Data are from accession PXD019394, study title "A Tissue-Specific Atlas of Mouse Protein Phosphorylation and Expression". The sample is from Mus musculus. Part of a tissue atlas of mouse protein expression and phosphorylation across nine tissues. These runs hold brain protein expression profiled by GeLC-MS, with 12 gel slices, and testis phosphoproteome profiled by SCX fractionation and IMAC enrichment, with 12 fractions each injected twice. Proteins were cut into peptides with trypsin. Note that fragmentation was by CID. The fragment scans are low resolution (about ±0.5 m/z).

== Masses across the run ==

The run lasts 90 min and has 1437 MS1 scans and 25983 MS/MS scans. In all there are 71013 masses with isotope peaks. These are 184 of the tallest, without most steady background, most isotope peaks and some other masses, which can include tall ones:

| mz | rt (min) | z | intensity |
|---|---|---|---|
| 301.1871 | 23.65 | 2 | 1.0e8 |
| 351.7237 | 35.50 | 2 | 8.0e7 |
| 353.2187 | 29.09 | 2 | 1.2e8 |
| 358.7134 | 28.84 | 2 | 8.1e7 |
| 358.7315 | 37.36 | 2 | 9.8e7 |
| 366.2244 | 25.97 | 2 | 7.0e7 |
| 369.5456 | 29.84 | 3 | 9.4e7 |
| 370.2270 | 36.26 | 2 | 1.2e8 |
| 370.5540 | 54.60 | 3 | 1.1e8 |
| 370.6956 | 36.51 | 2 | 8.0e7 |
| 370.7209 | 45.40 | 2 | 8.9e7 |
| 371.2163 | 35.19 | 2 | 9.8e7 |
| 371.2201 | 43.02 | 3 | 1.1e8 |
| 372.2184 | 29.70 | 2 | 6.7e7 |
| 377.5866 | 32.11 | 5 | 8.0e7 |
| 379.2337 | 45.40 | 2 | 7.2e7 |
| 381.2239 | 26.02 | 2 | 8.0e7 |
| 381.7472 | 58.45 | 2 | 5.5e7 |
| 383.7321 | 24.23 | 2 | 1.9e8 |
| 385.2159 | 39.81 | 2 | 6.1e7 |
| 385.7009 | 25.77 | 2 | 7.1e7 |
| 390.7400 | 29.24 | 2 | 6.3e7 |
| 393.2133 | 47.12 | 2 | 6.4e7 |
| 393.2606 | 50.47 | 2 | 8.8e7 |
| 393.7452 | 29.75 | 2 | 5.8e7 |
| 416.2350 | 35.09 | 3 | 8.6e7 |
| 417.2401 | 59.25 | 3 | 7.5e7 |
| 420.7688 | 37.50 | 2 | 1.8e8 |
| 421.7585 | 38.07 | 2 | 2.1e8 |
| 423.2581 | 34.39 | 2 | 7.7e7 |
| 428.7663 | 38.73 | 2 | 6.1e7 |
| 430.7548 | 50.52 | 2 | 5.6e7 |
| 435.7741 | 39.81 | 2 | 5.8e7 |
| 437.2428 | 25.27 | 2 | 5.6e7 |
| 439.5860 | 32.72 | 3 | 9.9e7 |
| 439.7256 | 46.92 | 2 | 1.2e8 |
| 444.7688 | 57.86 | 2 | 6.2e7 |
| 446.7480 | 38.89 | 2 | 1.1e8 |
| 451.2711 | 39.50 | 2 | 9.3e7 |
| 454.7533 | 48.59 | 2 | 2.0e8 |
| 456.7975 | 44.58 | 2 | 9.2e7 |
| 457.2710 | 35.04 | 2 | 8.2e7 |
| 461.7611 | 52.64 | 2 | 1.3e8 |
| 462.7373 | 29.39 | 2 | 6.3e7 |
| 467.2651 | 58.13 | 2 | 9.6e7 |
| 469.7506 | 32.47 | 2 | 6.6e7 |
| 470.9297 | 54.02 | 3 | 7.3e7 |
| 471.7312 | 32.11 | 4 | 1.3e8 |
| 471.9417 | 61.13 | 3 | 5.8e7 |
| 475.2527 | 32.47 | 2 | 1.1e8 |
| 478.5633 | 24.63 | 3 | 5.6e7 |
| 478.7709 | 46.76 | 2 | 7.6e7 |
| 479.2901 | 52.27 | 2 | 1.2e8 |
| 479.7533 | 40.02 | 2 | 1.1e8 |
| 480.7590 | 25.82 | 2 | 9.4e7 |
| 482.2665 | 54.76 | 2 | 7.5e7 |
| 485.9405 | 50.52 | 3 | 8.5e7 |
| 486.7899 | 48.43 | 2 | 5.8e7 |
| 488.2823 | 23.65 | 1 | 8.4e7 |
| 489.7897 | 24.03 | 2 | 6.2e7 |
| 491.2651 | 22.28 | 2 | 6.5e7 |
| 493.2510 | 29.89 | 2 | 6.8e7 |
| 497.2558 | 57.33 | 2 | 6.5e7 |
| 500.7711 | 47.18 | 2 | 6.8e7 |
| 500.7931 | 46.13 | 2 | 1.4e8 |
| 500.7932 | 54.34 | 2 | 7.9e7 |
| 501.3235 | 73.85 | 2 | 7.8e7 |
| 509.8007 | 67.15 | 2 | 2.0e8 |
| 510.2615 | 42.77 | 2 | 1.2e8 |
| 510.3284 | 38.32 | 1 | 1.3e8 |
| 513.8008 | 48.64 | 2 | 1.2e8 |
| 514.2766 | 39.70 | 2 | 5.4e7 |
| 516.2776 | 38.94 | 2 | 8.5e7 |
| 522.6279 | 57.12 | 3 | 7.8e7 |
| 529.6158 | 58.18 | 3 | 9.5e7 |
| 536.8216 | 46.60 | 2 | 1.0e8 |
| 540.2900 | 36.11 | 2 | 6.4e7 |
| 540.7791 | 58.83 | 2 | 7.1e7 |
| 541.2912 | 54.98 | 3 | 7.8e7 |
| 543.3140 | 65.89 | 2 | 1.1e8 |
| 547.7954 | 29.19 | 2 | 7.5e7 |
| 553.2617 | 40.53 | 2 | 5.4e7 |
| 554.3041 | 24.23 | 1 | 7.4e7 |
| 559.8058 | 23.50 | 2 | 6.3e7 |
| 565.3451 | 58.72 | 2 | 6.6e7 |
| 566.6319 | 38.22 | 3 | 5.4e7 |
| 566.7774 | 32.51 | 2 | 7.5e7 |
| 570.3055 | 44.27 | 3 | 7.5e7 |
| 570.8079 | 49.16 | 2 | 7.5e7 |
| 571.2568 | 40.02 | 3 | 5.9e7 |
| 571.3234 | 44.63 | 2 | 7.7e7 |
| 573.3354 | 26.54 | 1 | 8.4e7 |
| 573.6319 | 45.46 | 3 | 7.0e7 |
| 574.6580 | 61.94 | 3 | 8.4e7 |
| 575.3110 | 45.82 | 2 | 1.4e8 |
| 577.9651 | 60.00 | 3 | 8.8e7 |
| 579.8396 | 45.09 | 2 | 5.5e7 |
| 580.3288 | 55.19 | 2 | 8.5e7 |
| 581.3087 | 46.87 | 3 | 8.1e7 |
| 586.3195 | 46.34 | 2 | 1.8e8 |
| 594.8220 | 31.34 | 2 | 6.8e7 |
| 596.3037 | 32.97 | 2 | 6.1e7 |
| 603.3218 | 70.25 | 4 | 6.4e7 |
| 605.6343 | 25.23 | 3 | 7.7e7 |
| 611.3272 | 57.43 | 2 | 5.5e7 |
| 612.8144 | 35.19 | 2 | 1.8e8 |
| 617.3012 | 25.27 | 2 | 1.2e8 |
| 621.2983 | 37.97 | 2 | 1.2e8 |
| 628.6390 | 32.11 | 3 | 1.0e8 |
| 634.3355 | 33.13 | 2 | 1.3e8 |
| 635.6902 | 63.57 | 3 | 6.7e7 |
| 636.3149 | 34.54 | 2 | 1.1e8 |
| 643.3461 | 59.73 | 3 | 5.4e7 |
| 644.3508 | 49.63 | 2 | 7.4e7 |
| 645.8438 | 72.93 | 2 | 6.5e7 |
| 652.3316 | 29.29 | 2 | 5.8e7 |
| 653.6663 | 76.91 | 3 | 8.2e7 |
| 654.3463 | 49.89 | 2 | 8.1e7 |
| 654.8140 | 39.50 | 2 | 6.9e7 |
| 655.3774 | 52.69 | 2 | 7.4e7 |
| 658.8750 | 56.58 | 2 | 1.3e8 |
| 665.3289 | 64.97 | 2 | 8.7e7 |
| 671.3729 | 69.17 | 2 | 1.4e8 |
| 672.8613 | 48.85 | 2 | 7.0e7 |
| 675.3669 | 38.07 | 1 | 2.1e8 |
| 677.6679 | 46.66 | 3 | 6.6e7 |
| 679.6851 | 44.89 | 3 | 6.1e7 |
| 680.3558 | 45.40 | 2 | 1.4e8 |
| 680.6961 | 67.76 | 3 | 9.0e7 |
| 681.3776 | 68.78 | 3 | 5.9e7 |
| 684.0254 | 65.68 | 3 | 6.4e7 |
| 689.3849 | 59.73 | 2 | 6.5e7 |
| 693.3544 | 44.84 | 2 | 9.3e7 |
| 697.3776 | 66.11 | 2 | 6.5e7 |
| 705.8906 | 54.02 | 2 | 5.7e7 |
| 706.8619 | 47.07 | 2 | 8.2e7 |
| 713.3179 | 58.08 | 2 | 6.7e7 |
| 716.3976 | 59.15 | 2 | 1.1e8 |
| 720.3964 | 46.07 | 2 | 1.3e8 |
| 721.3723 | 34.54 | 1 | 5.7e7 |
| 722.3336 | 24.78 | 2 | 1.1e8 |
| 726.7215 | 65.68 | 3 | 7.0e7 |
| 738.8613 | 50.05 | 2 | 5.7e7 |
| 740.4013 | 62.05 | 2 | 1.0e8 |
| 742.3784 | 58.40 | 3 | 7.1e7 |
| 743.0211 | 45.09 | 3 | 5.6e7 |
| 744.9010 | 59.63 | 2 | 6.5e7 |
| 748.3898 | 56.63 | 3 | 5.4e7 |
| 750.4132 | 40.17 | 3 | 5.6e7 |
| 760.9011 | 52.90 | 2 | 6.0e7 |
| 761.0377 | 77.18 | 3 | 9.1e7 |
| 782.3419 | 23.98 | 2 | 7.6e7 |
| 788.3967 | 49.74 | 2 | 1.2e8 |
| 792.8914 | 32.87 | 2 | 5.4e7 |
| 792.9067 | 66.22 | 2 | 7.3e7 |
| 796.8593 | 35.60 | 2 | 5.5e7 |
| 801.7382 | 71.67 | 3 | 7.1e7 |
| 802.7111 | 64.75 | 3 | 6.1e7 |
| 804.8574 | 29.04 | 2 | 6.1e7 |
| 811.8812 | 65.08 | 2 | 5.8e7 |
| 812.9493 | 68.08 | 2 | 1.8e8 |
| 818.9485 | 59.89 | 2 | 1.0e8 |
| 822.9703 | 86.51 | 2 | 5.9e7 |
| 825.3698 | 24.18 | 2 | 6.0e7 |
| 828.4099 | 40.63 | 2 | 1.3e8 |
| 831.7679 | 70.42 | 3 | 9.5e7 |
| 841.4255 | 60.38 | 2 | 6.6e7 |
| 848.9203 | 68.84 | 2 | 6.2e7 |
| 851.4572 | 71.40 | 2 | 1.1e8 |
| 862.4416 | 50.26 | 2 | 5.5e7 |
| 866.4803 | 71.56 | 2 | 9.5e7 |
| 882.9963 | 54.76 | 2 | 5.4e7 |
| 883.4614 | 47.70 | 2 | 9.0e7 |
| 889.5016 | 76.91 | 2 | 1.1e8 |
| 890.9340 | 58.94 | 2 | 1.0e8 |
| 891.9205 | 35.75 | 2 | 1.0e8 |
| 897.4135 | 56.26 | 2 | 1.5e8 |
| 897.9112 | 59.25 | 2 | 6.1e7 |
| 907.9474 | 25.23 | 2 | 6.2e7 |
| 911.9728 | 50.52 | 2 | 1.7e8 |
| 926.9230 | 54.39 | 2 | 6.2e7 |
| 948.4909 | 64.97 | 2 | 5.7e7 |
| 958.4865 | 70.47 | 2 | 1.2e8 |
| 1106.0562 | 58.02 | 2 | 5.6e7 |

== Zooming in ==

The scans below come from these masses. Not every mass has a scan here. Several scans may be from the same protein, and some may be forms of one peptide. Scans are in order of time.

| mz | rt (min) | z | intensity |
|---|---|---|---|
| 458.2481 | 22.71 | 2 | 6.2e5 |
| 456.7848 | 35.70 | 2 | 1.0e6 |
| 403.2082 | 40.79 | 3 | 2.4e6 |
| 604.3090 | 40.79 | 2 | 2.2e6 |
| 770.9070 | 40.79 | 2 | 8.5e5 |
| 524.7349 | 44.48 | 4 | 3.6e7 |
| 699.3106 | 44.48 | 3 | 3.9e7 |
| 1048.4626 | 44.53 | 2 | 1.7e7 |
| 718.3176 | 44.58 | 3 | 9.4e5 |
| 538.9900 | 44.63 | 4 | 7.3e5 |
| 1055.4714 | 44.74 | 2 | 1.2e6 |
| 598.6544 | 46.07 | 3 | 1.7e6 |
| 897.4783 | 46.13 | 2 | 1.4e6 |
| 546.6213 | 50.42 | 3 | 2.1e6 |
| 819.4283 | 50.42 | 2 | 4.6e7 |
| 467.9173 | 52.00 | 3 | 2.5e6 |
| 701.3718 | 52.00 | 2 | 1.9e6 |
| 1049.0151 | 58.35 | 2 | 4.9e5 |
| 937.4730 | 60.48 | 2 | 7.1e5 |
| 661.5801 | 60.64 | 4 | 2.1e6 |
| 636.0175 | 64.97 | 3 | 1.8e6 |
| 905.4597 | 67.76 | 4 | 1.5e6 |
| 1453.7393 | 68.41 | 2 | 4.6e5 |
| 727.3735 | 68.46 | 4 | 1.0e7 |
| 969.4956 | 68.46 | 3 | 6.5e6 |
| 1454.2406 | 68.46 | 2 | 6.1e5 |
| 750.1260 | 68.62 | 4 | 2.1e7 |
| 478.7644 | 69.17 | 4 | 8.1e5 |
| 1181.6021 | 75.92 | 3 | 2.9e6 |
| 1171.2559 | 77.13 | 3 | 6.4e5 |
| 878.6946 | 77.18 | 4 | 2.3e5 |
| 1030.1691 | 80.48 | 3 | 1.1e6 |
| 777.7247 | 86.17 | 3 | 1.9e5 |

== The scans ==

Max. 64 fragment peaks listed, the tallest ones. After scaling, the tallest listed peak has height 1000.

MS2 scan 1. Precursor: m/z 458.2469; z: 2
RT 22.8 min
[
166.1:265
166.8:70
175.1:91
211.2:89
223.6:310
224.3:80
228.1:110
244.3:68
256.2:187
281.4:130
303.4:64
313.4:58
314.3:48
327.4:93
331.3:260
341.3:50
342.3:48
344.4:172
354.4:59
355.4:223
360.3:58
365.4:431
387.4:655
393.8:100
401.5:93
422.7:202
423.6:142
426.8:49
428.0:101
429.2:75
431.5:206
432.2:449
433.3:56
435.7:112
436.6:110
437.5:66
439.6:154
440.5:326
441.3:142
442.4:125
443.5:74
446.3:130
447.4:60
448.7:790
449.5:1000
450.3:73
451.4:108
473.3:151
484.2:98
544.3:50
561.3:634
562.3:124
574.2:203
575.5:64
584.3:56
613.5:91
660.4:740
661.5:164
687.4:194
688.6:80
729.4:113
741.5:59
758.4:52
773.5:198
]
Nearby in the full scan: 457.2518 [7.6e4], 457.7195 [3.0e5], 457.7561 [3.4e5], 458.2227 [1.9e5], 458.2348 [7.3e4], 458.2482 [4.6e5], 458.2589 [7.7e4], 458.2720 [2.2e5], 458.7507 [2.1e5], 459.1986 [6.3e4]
Fragment matches:
ion	m/z
y1 +R	175.1
y2 +Q	303.4
y3 +E	432.2
y4 +E	561.3
y4²⁺	281.4
y5 +V	660.4
y6 +I	773.5
y6²⁺	387.4
b3 +AAI	256.2
b4 +V	355.4
b5 +E	484.2
b6 +E	613.5
b7 +Q	741.5
y4-NH3	544.3
a3	228.1
p-H2O²⁺	449.5
y3+i	433.3
y4+i	562.3
y5+i	661.5
Suggested sequence: AAIVEEQR
Est. probability: 0.99
Alternative assignments: -

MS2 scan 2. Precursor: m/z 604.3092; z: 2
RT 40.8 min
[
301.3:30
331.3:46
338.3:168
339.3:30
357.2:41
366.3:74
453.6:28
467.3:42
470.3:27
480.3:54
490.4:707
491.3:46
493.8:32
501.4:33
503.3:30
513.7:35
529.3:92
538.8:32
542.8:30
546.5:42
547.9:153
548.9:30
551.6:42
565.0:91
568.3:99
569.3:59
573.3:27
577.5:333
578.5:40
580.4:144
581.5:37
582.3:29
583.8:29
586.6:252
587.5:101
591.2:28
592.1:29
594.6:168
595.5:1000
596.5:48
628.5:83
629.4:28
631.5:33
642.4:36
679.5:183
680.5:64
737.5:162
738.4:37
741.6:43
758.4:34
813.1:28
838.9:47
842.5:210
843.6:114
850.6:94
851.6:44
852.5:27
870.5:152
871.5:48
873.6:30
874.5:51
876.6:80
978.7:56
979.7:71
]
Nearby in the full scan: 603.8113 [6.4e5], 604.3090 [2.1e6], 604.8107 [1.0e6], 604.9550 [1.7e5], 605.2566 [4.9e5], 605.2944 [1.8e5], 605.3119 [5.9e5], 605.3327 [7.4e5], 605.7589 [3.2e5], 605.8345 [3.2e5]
Fragment matches:
ion	m/z
y3 +EYR	467.3
y4 +L	580.4
y5 +V	679.5
y6 +Y	842.5
y7²⁺ +H	490.4
y8²⁺ +D	547.9
b3 +IDH	366.3
b4 +Y	529.3
b5 +V	628.5
b6 +L	741.6
b7 +E	870.5
a4	501.4
y2 or a3	338.3
p-H2O²⁺	595.5
y4+i	581.5
b5+i	629.4
y5+i	680.5
y6+i	843.6
b7+i	871.5
Suggested sequence: IDHYVLEYR
Est. probability: 0.99
Alternative assignments: -

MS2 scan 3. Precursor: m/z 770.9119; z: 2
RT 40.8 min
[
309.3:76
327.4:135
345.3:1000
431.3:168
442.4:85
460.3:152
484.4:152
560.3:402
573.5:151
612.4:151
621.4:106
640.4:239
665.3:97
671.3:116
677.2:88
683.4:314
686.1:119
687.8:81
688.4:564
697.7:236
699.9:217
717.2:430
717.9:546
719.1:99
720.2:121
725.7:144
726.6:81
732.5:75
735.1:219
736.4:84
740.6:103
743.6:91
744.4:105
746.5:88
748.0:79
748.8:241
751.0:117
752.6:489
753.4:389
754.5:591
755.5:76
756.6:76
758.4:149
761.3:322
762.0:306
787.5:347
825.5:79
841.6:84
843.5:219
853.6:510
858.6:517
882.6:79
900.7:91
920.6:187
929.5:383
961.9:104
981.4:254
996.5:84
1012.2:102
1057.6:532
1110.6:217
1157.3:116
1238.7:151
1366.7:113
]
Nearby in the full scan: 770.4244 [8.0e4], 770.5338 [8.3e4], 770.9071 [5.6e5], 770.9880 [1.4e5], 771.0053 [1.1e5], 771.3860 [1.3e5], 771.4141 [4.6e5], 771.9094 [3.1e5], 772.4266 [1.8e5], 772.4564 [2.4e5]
Fragment matches:
ion	m/z
y3 +QQR	431.3
y4 +E	560.3
y5 +Q	688.4
y6 +V	787.5
y7 +A	858.6
y8 +A	929.5
y9 +Q	1057.6
y11²⁺ +AI	621.4
y12²⁺ +E	686.1
b5	484.4
b6 +Q	612.4
b7 +A	683.4
b8 +A	754.5
b9 +V	853.6
b11 +QE	1110.6
b12 +Q	1238.7
b13 +Q	1366.7
b8-H2O	736.4
a9	825.5
b8+i	755.5
Suggested sequence: VAEAIQAAVQEQQR
Est. probability: 0.90
Alternative assignments: -

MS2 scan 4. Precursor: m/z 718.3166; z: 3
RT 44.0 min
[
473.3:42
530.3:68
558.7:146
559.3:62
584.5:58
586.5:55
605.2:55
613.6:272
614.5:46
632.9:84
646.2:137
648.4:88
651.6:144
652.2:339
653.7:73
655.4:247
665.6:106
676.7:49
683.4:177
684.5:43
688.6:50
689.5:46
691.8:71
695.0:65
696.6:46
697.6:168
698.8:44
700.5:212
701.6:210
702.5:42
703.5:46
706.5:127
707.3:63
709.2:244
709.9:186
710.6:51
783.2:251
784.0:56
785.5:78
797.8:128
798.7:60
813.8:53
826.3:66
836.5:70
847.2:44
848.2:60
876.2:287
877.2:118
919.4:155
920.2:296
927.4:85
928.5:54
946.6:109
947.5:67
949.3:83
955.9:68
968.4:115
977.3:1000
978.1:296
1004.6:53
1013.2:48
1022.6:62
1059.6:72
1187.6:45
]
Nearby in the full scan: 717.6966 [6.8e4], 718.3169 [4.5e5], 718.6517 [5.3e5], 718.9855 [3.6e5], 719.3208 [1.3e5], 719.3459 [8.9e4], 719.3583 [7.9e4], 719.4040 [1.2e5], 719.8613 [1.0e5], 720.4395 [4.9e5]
Fragment matches:
ion	m/z
y6	648.4
y7 +H	785.5
y12²⁺	783.2
y15²⁺ +SGE	919.4
y16²⁺ +D	977.3
b15²⁺	920.2
y15³⁺ or b15³⁺	613.6
y14²⁺ or b14²⁺	876.2
b8 or b16-H2O²⁺	946.6
Suggested sequence: AEDSGEYH[Carbamidomethyl]C[Carbamidomethyl]VYHFVSAPK
Est. probability: 0.55
Alternative assignments: AEDSGE[Carbamidomethyl]YHC[Carbamidomethyl]VYHFVSAPK - 0.05

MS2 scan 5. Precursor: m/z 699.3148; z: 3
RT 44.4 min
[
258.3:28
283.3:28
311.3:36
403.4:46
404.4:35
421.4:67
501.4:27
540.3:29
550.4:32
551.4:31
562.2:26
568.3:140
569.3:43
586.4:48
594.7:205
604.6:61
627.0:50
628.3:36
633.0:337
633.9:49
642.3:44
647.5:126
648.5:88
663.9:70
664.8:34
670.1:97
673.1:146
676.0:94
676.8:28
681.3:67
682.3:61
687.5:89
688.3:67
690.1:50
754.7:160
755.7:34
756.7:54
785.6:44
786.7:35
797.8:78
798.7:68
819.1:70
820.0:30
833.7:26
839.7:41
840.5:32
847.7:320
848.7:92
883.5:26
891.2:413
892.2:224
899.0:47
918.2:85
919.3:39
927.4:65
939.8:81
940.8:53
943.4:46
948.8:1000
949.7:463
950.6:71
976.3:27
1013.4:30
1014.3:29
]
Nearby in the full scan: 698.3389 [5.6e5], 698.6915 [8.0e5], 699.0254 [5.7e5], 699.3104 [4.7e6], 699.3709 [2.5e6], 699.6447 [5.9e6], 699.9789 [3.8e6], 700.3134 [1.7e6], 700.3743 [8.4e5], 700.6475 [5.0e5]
Fragment matches:
ion	m/z
y5	501.4
y11²⁺	673.1
y12²⁺ +Y	754.7
y13²⁺ +E	819.1
y16³⁺ +DSG	633.0
y17³⁺ +E	676.0
b11-H2O²⁺	647.5
b16-H2O²⁺	918.2
y15³⁺ or b15³⁺	594.7
b14²⁺ or y14²⁺	847.7
y15²⁺ or b15²⁺	891.2
y16-H2O²⁺ or y16-NH3²⁺	939.8
y16²⁺ or y8	948.8
Suggested sequence: AEDSGEYHC[Carbamidomethyl]VYHFVSAPK
Est. probability: 0.90
Alternative assignments: -

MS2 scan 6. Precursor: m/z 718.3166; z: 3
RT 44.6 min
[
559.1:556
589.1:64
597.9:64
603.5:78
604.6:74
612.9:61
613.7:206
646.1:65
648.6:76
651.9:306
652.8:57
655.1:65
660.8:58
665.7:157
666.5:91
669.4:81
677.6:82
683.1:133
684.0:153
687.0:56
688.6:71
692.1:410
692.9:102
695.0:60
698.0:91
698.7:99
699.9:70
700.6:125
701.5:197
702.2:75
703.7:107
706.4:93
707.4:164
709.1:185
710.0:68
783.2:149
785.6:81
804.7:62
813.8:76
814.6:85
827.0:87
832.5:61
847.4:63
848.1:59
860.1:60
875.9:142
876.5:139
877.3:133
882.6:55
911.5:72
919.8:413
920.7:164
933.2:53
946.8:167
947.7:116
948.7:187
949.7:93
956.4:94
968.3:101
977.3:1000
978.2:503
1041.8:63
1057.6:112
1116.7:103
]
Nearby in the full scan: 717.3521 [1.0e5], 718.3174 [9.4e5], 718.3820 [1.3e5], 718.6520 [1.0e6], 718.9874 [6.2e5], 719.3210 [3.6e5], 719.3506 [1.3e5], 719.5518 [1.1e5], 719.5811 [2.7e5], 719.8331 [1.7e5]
Compared with scan 5, the neutral mass is about 57.01 Da heavier. Moved by the same mass, divided by the ion's charge: that scan's y11²⁺ to 701.5, y12²⁺ to 783.2, y13²⁺ to 847.4, y16³⁺ to 651.9.
Fragment matches:
ion	m/z
y11²⁺	701.5
y12²⁺ +Y	783.2
y13²⁺ +E	847.4
y14²⁺ +G	875.9
y16²⁺ +DS	977.3
y16³⁺	651.9
b13²⁺	827.0
b15²⁺ or y15²⁺	919.8
Suggested sequence: AEDSGEYH[Carbamidomethyl]C[Carbamidomethyl]VYHFVSAPK
Est. probability: 0.85
Alternative assignments: -

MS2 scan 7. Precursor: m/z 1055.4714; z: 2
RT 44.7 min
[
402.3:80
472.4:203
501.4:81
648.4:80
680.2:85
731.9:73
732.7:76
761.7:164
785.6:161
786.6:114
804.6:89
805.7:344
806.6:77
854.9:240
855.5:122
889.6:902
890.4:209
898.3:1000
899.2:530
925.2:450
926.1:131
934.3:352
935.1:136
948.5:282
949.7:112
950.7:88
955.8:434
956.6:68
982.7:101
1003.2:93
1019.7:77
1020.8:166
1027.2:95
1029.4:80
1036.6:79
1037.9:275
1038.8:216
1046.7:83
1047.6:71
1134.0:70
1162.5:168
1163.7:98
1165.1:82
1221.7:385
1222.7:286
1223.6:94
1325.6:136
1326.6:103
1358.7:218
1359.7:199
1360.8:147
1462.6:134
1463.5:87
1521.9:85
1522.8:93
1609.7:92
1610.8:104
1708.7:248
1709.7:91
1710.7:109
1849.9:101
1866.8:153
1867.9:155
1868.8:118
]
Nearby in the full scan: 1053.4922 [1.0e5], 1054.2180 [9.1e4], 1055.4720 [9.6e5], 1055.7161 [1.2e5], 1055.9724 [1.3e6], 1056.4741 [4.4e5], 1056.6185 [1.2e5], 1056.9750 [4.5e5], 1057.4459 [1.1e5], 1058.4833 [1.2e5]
Relative to scan 5, this peptide measures about 14.01 Da heavier. Shared peaks include that scan's y5. Shifted by that mass, divided by the ion's charge: that scan's y11²⁺ to 680.2, y12²⁺ to 761.7.
Fragment matches:
ion	m/z
y4	402.3
y5 +V	501.4
y6 +F	648.4
y7 +H	785.6
y8 +Y	948.5
y10 +C[Propionamide]V	1221.7
y11 +H	1358.7
y11²⁺	680.2
y12 +Y	1521.9
y12²⁺	761.7
y16²⁺	955.8
b10	1162.5
b11 +Y	1325.6
b12 +H	1462.6
b12²⁺	731.9
b13 +F	1609.7
b13²⁺	805.7
b14 +V	1708.7
b16 +SA	1866.8
b16²⁺	934.3
b17²⁺ +P	982.7
y15²⁺ or b15²⁺	898.3
p-H2O²⁺	1046.7
b10+i	1163.7
y10+i	1222.7
b11+i	1326.6
y11+i	1359.7
b12+i	1463.5
y12+i	1522.8
b13+i	1610.8
b14+i	1709.7
b16+i	1867.9
Suggested sequence: AEDSGEYHC[Propionamide]VYHFVSAPK
Est. probability: 0.90
Alternative assignments: -

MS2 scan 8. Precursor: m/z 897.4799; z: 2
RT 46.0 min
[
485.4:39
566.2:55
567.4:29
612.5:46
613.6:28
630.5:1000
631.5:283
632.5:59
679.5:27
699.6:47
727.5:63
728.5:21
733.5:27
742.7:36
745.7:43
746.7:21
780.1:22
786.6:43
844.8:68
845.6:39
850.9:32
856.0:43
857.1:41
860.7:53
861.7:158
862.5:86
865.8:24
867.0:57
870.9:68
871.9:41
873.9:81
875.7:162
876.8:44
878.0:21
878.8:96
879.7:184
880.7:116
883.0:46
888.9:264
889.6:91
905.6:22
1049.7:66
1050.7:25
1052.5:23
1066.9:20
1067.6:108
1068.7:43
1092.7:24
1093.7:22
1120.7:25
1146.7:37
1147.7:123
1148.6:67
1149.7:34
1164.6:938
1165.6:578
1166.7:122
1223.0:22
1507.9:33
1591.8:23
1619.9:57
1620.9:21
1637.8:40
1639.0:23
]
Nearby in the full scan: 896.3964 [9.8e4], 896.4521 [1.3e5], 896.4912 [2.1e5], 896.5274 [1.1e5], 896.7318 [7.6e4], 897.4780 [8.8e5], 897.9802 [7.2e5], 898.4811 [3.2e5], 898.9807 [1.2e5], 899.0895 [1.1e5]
Fragment matches:
ion	m/z
y6	630.5
y9 +GSN[Deamidated]	889.6
b8	905.6
b10 +GS	1049.7
b11 +N[Deamidated]	1164.6
y6-H2O	612.5
y7-H2O	727.5
b11-H2O	1146.7
b11-NH3	1147.7
p-H2O²⁺	888.9
y6+i	631.5
b10+i	1050.7
b11-NH3+i	1148.6
b11+i	1165.6
Suggested sequence: RVTVNTAYGSN[Deamidated]GVSVLR
Est. probability: 0.90
Alternative assignments: -

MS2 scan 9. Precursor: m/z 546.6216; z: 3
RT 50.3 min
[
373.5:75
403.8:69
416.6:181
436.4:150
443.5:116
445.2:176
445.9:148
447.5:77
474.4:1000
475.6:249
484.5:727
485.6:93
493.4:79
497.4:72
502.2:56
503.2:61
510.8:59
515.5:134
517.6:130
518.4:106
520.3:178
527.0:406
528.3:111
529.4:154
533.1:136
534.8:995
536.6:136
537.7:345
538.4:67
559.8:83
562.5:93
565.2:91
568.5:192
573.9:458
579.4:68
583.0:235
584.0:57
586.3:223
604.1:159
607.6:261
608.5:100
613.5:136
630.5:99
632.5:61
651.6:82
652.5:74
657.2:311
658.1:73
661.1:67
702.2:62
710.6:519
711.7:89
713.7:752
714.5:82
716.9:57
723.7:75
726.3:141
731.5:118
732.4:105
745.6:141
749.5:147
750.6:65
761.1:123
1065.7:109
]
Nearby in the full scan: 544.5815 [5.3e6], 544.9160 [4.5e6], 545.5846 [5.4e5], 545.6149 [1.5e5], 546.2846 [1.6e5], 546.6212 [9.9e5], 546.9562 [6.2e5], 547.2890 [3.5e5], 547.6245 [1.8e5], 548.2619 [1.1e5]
Fragment matches:
ion	m/z
y4	474.4
y6 +GV	630.5
y7 +N[Deamidated]	745.6
y7²⁺	373.5
y9²⁺ +GS	445.2
y10²⁺ +Y	527.0
y11²⁺ +A	562.5
b5	515.5
b6 +A	586.3
b7 +Y	749.5
b8²⁺ +G	403.8
b9²⁺ +S	447.5
b11 +N[Deamidated]G	1065.7
b12²⁺ +V	583.0
y13-H2O²⁺	661.1
y14-H2O²⁺	710.6
b5-H2O	497.4
b7-H2O	731.5
b12-H2O²⁺	573.9
b7+i	750.6
Suggested sequence: VTVNTAYGSN[Deamidated]GVSVLR
Est. probability: 0.98
Alternative assignments: -

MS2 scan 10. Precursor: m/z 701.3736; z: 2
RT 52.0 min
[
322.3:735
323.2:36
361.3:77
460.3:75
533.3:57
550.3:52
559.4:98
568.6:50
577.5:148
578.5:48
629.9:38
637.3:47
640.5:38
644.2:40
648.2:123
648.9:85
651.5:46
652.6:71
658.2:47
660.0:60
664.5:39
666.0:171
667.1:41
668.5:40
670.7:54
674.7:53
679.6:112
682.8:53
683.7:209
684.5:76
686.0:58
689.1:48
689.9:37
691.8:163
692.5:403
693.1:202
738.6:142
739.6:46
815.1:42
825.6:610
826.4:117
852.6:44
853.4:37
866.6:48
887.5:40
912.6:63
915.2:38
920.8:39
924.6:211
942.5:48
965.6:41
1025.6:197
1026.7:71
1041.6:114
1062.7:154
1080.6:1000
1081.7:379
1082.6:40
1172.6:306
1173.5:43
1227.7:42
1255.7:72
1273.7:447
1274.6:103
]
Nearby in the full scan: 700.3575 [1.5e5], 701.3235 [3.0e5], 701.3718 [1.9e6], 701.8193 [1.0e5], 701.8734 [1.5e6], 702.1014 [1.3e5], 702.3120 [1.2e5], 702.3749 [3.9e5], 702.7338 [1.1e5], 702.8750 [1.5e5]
Fragment matches:
ion	m/z
y2 +FR	322.3
y4 +LD	550.3
y5 +T	651.5
y6 +S	738.6
y7 +S	825.6
y8 +V	924.6
y9 +T	1025.6
y10 +F	1172.6
y11 +T	1273.7
b5	577.5
b6 +S	664.5
b8 +ST	852.6
b9 +L	965.6
b10 +D	1080.6
b11 +F	1227.7
y11-H2O	1255.7
b4-H2O	460.3
b5-H2O	559.4
b10-H2O	1062.7
p-H2O²⁺	692.5
b5+i	578.5
y6+i	739.6
y7+i	826.4
y9+i	1026.7
b10+i	1081.7
y10+i	1173.5
y11+i	1274.6
Suggested sequence: KTFTVSSTLDFR
Est. probability: 0.99
Alternative assignments: -

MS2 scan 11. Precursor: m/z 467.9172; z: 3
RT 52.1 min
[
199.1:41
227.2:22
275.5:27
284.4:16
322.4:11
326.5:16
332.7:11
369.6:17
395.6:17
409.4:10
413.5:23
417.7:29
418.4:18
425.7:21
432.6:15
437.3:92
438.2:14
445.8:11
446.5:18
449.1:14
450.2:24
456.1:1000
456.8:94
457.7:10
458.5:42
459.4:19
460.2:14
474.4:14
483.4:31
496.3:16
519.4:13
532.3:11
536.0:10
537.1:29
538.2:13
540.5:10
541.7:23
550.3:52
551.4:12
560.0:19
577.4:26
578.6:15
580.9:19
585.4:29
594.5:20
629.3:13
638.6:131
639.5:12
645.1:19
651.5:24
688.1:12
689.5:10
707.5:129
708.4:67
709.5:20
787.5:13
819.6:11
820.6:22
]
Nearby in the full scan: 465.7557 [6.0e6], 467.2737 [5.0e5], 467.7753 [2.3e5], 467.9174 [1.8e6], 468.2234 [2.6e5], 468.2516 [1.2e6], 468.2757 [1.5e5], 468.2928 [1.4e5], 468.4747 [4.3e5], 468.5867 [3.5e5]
Same neutral mass as scan 10, in a different charge state and at about the same time. Shared peaks include scan 10's b5, y4 and y5.
Fragment matches:
ion	m/z
y3 +DFR	437.3
y4 +L	550.3
y5 +T	651.5
y7²⁺ +SS	413.5
b5	577.4
b9²⁺	483.4
b8-H2O²⁺	417.7
y3+i	438.2
y4+i	551.4
Suggested sequence: KTFTVSSTLDFR
Est. probability: 0.90
Alternative assignments: -

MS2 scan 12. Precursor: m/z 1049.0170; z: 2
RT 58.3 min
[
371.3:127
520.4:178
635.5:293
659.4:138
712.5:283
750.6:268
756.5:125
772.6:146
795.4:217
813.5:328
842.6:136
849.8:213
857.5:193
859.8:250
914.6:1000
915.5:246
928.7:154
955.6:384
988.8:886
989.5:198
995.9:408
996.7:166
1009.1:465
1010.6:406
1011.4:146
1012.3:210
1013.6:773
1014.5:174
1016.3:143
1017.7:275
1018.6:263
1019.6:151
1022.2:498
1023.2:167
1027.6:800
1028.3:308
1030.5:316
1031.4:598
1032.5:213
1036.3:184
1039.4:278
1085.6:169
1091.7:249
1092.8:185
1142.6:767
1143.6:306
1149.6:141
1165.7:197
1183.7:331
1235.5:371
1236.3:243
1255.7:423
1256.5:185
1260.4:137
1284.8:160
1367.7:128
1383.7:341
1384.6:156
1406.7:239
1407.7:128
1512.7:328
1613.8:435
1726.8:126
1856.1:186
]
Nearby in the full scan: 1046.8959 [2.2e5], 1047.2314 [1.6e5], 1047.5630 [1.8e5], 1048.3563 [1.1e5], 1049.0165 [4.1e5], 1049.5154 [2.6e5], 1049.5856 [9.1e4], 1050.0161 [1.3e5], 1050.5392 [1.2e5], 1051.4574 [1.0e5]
Fragment matches:
ion	m/z
y5	712.5
y6 +T	813.5
y7 +T	914.6
y8 +I	1027.6
y9 +D	1142.6
y10 +L	1255.7
y11 +Q	1383.7
y12 +E	1512.7
y13 +T	1613.8
y14 +I	1726.8
y15 +E	1856.1
y15²⁺	928.7
b3 +IQE	371.3
b7	842.6
b8 +L	955.6
b10 +DI	1183.7
b11 +T	1284.8
y6-H2O	795.4
b10-H2O	1165.7
b12-H2O	1367.7
y7+i	915.5
y9+i	1143.6
y10+i	1256.5
y11+i	1384.6
Suggested sequence: IQEITEQLDITTSE[Carbamidomethyl]YEK
Est. probability: 0.35
Alternative assignments: IQEITEQLDITTSEYE[Carbamidomethyl]K - 0.35

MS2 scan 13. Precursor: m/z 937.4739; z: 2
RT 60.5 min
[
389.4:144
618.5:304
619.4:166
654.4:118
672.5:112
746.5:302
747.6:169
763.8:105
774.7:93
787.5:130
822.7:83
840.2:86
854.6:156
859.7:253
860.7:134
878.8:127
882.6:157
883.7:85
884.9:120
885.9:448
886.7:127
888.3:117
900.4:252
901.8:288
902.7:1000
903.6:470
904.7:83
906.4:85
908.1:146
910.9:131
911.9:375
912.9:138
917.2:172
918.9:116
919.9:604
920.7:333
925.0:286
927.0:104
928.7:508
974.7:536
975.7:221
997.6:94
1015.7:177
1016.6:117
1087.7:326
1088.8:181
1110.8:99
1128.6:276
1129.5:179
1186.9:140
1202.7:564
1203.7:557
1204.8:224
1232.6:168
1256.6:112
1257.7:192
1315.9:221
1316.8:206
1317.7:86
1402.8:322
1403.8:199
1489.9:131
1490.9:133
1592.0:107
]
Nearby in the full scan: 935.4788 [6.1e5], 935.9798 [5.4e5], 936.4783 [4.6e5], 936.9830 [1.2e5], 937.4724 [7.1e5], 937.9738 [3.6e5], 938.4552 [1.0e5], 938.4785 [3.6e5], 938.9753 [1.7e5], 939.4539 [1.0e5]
Fragment matches:
ion	m/z
y3 +LEK	389.4
y5 +TQ	618.5
y6 +Q	746.5
y7 +I	859.7
y8 +D	974.7
y9 +L	1087.7
y10 +D	1202.7
y11 +L	1315.9
y12 +S	1402.8
y13 +S	1489.9
b7	672.5
b8 +D	787.5
b9 +L	900.4
b10 +D	1015.7
b11 +I	1128.6
b12 +Q	1256.6
b7-H2O	654.4
b9-H2O	882.6
b10-H2O	997.6
p-H2O²⁺	928.7
y6+i	747.6
b9-H2O+i	883.7
y8+i	975.7
b10+i	1016.6
y9+i	1088.8
b11+i	1129.5
y11+i	1316.8
y12+i	1403.8
y13+i	1490.9
Suggested sequence: GPETSSLDLDIQTQLEK
Est. probability: 0.99
Alternative assignments: -

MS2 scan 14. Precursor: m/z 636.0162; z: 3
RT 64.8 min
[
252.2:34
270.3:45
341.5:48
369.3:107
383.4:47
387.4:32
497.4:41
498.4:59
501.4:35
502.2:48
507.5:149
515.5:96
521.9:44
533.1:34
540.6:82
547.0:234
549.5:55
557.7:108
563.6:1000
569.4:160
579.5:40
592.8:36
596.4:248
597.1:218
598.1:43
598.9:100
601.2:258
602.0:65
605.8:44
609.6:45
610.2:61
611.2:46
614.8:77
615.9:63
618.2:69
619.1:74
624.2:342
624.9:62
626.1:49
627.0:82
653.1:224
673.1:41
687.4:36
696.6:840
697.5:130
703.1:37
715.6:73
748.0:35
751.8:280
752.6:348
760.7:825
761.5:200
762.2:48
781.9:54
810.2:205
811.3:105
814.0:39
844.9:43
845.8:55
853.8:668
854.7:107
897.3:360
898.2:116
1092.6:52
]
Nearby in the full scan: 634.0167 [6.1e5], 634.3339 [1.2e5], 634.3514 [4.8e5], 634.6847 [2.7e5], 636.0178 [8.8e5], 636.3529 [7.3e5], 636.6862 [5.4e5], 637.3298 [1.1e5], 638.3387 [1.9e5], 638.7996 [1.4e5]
Fragment matches:
ion	m/z
y3 +AHR	383.4
y5 +AN[Deamidated]	569.4
y10	1092.6
y10²⁺	547.0
y11²⁺ +V	596.4
y12²⁺ +I	653.1
y13²⁺ +S	696.6
y14²⁺ +Q	760.7
y14³⁺	507.5
y15²⁺ +V	810.2
y15³⁺	540.6
y16²⁺ +S	853.8
y17²⁺ +S	897.3
b4	387.4
b5 +Q	515.5
b7 +SI	715.6
b3-H2O	270.3
b4-H2O	369.3
b5-H2O	497.4
Suggested sequence: ISSVQSIVPALEIAN[Deamidated]AHR
Est. probability: 0.90
Alternative assignments: -

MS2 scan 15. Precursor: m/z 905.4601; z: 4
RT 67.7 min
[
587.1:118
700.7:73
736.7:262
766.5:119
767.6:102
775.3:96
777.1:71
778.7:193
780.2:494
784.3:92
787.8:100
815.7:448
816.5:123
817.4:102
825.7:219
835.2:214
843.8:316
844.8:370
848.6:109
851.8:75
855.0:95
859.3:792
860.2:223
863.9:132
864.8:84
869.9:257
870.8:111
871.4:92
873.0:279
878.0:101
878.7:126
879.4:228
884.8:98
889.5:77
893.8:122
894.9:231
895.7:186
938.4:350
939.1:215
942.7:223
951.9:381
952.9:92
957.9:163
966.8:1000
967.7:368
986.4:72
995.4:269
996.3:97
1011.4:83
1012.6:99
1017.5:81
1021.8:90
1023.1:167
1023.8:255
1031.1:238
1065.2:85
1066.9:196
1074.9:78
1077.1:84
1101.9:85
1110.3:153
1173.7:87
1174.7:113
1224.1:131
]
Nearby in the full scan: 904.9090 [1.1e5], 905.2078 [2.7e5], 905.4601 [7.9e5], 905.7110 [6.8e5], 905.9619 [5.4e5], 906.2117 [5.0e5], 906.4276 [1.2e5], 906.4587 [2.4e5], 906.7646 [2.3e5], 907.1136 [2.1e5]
Fragment matches:
ion	m/z
y6	766.5
y13²⁺	780.2
y14²⁺ +A	815.7
y15²⁺ +S	859.3
y17²⁺ +SA	938.4
y18²⁺ +G	966.8
y19²⁺ +L	1023.1
y21²⁺ +SS	1110.3
y22²⁺ +Q[Deamidated]	1174.7
y23²⁺ +V	1224.1
b13²⁺	700.7
b16²⁺ +SSL	844.8
b17²⁺ +G	873.0
b20²⁺ +SAS	995.4
b21²⁺ +A	1031.1
b22²⁺ +S	1074.9
b20-H2O²⁺	986.4
b19²⁺ or b28³⁺	951.9
Suggested sequence: AQHTLPQDPAIVQ[Deamidated]SSLGSASASPFQPHVPYSPFR
Est. probability: 0.20
Alternative assignments: AQ[Deamidated]HTLPQDPAIVQSSLGSASASPFQPHVPYSPFR - 0.20; AQHTLPQ[Deamidated]DPAIVQSSLGSASASPFQPHVPYSPFR - 0.15; AQHTLPQDPAIVQSSLGSASASPFQ[Deamidated]PHVPYSPFR - 0.15

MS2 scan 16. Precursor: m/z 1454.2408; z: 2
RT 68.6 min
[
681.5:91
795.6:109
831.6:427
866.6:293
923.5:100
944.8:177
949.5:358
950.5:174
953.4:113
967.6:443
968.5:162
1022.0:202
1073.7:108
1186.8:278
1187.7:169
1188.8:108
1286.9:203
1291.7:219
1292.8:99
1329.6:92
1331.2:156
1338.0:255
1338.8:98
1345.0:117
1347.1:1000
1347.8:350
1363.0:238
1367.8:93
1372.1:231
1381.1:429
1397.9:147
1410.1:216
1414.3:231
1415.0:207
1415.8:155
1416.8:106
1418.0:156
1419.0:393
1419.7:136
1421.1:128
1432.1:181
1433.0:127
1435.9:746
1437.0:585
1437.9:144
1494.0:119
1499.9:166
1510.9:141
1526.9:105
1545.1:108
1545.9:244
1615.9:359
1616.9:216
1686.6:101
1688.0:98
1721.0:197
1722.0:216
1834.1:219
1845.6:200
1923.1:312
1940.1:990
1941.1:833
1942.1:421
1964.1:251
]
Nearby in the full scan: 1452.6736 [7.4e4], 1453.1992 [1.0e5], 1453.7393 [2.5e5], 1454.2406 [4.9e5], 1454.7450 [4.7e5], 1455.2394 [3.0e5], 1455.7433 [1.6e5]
Fragment matches:
ion	m/z
y7	831.6
y8 +I	944.8
y9 +E	1073.7
y10 +L	1186.8
y14	1615.9
y17 +PQV	1940.1
y24²⁺	1347.1
b6	681.5
b7 +N	795.6
b8 +A	866.6
b9 +T	967.6
b12 +PQV	1291.7
b16	1721.0
b17 +L	1834.1
b25²⁺	1381.1
y13-H2O	1526.9
y17-NH3	1923.1
b9-H2O	949.5
b9+i	968.5
y10+i	1187.7
b12+i	1292.8
y14+i	1616.9
b16+i	1722.0
y17+i	1941.1
Suggested sequence: VDHESLNATPQVAMQVLEIHYTPSVK isolated at M+1
Est. probability: 0.85
Alternative assignments: VDHESLNATPQVAMQ[Deamidated]VLEIHYTPSVK - 0.15

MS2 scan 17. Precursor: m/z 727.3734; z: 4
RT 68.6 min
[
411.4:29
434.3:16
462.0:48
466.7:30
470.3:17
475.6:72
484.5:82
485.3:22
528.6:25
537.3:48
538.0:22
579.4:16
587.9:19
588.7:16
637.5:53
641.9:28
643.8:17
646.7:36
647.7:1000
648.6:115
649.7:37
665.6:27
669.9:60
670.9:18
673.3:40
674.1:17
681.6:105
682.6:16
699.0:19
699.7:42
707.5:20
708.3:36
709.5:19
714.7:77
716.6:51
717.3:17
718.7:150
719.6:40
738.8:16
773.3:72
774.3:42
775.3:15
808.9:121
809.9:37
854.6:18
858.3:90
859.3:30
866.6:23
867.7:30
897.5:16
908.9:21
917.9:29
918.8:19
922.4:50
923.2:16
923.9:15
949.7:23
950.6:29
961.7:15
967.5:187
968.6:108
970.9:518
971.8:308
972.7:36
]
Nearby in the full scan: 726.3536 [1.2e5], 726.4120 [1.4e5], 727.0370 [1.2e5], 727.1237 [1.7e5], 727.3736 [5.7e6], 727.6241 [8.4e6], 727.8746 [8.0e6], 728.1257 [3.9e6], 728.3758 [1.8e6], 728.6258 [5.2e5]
Fragment matches:
ion	m/z
y14²⁺	808.9
y15²⁺ +V	858.3
y17²⁺ +PQ	970.9
y17³⁺	647.7
b9	967.5
b9²⁺	484.5
b9+i	968.6
Suggested sequence: VDHESLNATPQVAMQVLEIHYTPSVK
Est. probability: 0.90
Alternative assignments: -

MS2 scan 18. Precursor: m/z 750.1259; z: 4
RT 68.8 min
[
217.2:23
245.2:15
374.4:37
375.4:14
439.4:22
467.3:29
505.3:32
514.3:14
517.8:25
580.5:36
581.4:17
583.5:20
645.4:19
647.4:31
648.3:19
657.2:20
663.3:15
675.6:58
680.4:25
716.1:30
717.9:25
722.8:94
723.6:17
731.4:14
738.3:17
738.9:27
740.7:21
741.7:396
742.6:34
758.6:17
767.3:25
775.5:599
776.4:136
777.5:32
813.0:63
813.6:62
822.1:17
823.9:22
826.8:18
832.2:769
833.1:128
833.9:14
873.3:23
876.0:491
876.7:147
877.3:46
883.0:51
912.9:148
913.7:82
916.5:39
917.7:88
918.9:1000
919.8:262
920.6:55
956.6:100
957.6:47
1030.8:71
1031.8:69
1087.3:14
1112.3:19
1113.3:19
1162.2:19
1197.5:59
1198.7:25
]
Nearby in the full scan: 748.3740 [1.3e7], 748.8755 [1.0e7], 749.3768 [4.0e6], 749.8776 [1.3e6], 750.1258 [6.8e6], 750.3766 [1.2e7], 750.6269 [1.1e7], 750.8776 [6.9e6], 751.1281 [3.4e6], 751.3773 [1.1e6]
Fragment matches: no assignments
Suggested sequence: no peptide assigned

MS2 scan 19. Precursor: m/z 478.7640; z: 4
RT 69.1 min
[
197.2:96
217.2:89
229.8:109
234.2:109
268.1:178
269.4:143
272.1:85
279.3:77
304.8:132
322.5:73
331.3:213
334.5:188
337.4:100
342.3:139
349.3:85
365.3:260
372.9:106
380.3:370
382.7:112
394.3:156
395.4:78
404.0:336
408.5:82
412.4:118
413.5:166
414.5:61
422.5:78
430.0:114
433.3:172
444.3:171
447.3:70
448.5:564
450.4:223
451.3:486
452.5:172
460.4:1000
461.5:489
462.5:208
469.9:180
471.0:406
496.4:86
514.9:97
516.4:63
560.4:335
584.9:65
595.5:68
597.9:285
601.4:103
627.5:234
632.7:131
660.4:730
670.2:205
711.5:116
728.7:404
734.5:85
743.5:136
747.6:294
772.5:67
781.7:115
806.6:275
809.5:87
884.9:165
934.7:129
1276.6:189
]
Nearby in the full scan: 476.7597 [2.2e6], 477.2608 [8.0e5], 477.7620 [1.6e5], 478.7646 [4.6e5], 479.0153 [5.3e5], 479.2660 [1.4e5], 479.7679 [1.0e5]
Fragment matches:
ion	m/z
y4	444.3
y7²⁺ +LTE	394.3
b3 +EVL	342.3
b9²⁺	448.5
b13²⁺	670.2
b14²⁺ +E	734.5
Suggested sequence: EVLGDAVPDDILTEAILK isolated at M+1
Est. probability: 0.55
Alternative assignments: -

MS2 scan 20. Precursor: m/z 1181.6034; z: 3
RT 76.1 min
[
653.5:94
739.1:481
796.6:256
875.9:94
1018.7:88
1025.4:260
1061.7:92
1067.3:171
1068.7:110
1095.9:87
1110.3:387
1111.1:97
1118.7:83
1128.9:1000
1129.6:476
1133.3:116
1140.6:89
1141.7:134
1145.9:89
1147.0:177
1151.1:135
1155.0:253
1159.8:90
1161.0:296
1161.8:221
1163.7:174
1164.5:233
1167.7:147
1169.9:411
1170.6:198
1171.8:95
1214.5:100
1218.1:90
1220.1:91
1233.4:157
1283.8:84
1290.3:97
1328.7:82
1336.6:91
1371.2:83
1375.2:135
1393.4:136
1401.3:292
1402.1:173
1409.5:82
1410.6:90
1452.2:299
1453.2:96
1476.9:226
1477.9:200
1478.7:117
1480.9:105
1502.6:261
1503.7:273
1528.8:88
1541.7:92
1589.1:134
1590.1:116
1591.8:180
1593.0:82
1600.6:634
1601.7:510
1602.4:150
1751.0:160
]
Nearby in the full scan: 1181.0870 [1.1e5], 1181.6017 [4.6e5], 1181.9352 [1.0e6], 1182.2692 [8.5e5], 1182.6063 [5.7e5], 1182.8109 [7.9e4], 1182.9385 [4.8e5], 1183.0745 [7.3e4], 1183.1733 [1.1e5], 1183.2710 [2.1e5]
Fragment matches:
ion	m/z
y14	1476.9
y14²⁺	739.1
y15 +N[Deamidated]	1591.8
y15²⁺	796.6
y27²⁺	1401.3
y28²⁺ +T	1452.2
y29²⁺ +T	1502.6
y31²⁺ +PV	1600.6
y32³⁺ +K	1110.3
y14+i	1477.9
y15+i	1593.0
Suggested sequence: QSKPVTTPEEIAQVATISAN[Deamidated]GDKDIGNIISDAMK
Est. probability: 0.55
Alternative assignments: -

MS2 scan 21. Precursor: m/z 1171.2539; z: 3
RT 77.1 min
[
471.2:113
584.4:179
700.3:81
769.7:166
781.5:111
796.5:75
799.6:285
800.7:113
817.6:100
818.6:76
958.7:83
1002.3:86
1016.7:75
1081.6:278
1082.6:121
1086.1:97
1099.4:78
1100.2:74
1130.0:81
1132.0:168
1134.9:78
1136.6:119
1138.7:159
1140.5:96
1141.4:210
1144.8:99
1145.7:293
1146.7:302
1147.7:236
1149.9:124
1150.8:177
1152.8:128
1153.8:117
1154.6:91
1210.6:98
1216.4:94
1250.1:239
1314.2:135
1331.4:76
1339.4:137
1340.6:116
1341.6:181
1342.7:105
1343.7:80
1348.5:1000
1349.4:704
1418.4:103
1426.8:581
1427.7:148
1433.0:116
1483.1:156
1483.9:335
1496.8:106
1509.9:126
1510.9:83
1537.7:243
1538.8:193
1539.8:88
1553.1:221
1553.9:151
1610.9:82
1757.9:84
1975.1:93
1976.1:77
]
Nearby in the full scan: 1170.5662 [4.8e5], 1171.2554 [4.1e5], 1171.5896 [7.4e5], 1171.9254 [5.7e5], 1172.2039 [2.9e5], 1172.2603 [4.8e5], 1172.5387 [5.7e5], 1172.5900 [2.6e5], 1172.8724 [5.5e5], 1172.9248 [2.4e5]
Fragment matches:
ion	m/z
y6	796.5
y9 +GDL	1081.6
y10 +E	1210.6
y11 +M	1341.6
y13 +PV	1537.7
y13²⁺	769.7
y17²⁺	958.7
y18²⁺ +S	1002.3
y24²⁺	1348.5
y27²⁺ +LGV	1483.1
b8	817.6
b14	1509.9
b19	1975.1
b21²⁺ +PV	1086.1
b23²⁺ +ME	1216.4
b29²⁺	1553.1
y9+i	1082.6
y11+i	1342.7
b14+i	1510.9
y13+i	1538.8
b19+i	1976.1
Suggested sequence: AYLTVLGVPEKPQISGFSSPVMEGDLM[Oxidation]QLTC[Carbamidomethyl]K
Est. probability: 0.90
Alternative assignments: -

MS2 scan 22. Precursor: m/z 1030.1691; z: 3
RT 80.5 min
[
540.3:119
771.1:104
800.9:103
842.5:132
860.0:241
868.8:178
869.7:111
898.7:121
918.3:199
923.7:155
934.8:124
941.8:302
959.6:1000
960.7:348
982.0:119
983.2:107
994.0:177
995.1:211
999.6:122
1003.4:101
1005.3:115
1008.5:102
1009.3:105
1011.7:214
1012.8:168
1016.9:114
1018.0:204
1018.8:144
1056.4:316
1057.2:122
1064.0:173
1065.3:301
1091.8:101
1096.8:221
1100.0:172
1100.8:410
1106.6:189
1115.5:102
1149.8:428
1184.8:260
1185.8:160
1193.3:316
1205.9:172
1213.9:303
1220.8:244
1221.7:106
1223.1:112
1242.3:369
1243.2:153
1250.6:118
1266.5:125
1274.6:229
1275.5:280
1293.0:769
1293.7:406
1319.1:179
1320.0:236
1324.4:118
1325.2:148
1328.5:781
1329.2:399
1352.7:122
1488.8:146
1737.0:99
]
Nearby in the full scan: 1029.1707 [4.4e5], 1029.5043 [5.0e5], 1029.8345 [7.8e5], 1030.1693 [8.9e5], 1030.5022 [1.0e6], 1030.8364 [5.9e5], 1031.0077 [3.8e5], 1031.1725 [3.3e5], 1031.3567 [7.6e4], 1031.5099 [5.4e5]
Fragment matches:
ion	m/z
y8	959.6
y9 +F	1106.6
y11 +MN[Deamidated]	1352.7
y13²⁺ +TF	800.9
y17²⁺	999.6
y18²⁺ +E	1064.0
y21²⁺ +GTT	1193.3
b5	540.3
b14	1488.8
b16 +TF	1737.0
b16²⁺	868.8
b17²⁺ +M	934.8
b19²⁺ +N[Deamidated]F	1065.3
b12-H2O	1274.6
b16-H2O²⁺	860.0
b19-H2O²⁺	1056.4
y22²⁺ or b12-NH3	1275.5
y8+i	960.7
Suggested sequence: ELVVVYGTTENSPVTFMN[Deamidated]FPEDTLEQK
Est. probability: 0.70
Alternative assignments: ELVVVYGTTENSPVTFMNFPEDTLEQK isolated at M+1 - 0.10

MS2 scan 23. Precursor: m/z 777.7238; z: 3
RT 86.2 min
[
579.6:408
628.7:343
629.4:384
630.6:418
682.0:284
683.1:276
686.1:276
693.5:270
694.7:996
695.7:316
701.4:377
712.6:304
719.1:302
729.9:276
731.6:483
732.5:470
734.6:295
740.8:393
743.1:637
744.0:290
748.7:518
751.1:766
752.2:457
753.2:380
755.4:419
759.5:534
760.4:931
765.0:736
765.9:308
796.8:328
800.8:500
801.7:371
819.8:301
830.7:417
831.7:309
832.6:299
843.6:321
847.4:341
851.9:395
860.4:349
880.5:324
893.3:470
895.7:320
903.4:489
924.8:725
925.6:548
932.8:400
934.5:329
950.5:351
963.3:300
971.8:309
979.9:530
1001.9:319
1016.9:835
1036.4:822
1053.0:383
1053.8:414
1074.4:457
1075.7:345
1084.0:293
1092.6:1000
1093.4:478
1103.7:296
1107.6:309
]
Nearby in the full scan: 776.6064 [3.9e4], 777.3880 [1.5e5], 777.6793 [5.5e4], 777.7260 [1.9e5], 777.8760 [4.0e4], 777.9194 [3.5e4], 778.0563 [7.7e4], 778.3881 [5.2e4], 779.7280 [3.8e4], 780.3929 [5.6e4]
Fragment matches:
ion	m/z
y5	630.6
y6 +T	731.6
y7 +V	830.7
y19²⁺	1001.9
b8	701.4
b15²⁺	694.7
b16²⁺ +L	751.1
b17²⁺ +V	800.8
b22²⁺	1092.6
Suggested sequence: EAGAGDAEADQGIAMLVTQELLK isolated at M+1
Est. probability: 0.60
Alternative assignments: EAGAGDAEADQ[Deamidated]GIAMLVTQELLK - 0.20

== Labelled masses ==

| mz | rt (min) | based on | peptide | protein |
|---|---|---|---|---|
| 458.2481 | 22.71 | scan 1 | AAIVEEQR | Ccdc91 |
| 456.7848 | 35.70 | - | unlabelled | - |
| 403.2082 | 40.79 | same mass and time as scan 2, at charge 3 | IDHYVLEYR | Fsd1 |
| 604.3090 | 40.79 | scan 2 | IDHYVLEYR | Fsd1 |
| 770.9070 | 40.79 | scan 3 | VAEAIQAAVQEQQR | Ccdc91 |
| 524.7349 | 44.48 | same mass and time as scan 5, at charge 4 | AEDSGEYHC[Carbamidomethyl]VYHFVSAPK | Nptn |
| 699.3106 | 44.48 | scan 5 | AEDSGEYHC[Carbamidomethyl]VYHFVSAPK | Nptn |
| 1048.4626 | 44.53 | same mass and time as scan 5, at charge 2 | AEDSGEYHC[Carbamidomethyl]VYHFVSAPK | Nptn |
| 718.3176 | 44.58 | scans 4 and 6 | AEDSGEYH[Carbamidomethyl]C[Carbamidomethyl]VYHFVSAPK | Nptn |
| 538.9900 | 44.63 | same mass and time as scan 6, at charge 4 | AEDSGEYH[Carbamidomethyl]C[Carbamidomethyl]VYHFVSAPK | Nptn |
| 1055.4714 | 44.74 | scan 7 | AEDSGEYHC[Propionamide]VYHFVSAPK | Nptn |
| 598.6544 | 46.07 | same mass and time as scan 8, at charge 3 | RVTVNTAYGSN[Deamidated]GVSVLR | Nptn |
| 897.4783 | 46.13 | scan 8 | RVTVNTAYGSN[Deamidated]GVSVLR | Nptn |
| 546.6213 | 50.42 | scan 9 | VTVNTAYGSN[Deamidated]GVSVLR | Nptn |
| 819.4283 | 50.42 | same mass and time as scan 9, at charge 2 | VTVNTAYGSN[Deamidated]GVSVLR | Nptn |
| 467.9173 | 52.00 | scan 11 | KTFTVSSTLDFR | Cadm2 |
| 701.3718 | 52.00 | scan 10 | KTFTVSSTLDFR | Cadm2 |
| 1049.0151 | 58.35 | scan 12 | IQEITEQLDITTSE[Carbamidomethyl]YEK (only a guess) | Hspd1, if the peptide is right |
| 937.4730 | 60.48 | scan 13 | GPETSSLDLDIQTQLEK | Pex5l |
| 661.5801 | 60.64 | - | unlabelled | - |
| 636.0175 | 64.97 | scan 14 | ISSVQSIVPALEIAN[Deamidated]AHR | Hspd1 |
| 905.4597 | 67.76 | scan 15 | AQHTLPQDPAIVQ[Deamidated]SSLGSASASPFQPHVPYSPFR (only a guess) | Lsm14b, if the peptide is right |
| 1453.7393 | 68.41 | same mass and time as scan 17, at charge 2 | VDHESLNATPQVAMQVLEIHYTPSVK | Cadm2 |
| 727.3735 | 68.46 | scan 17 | VDHESLNATPQVAMQVLEIHYTPSVK | Cadm2 |
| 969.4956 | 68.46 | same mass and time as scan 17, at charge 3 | VDHESLNATPQVAMQVLEIHYTPSVK | Cadm2 |
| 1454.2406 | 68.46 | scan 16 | VDHESLNATPQVAMQVLEIHYTPSVK isolated at M+1 | Cadm2 |
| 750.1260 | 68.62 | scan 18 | unlabelled | - |
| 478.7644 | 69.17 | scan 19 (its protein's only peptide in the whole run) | EVLGDAVPDDILTEAILK isolated at M+1 (uncertain) | Hbs1l, if the peptide is right (rests on one peptide) |
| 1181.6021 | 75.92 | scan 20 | QSKPVTTPEEIAQVATISAN[Deamidated]GDKDIGNIISDAMK (uncertain) | Hspd1, if the peptide is right |
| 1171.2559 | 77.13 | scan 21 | AYLTVLGVPEKPQISGFSSPVMEGDLM[Oxidation]QLTC[Carbamidomethyl]K | Cadm2 |
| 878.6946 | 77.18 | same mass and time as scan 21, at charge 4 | AYLTVLGVPEKPQISGFSSPVMEGDLM[Oxidation]QLTC[Carbamidomethyl]K | Cadm2 |
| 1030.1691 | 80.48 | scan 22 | ELVVVYGTTENSPVTFMN[Deamidated]FPEDTLEQK (modification uncertain) | Acsf2 |
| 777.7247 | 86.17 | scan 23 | EAGAGDAEADQGIAMLVTQELLK isolated at M+1 (uncertain) | R3hcc1, if the peptide is right |

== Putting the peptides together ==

- Scans 1 and 3: 2 peptides of Coiled-coil domain-containing protein 91 (Ccdc91, Q9D8L5). These scans cover residues 352-365 and 373-380 of its 442 residues.
- Scans 5, 6, 7, 8 and 9: 3 peptides of Neuroplastin (Nptn, P97300). These scans cover residues 86-102 and 209-226 of its 397 residues. Scan 4 may belong here too.
- Scans 10, 11, 16, 17 and 21: 3 peptides of Cell adhesion molecule 2 (Cadm2, Q8BLQ9). These scans cover residues 116-147, 180-191 and 205-230 of its 435 residues.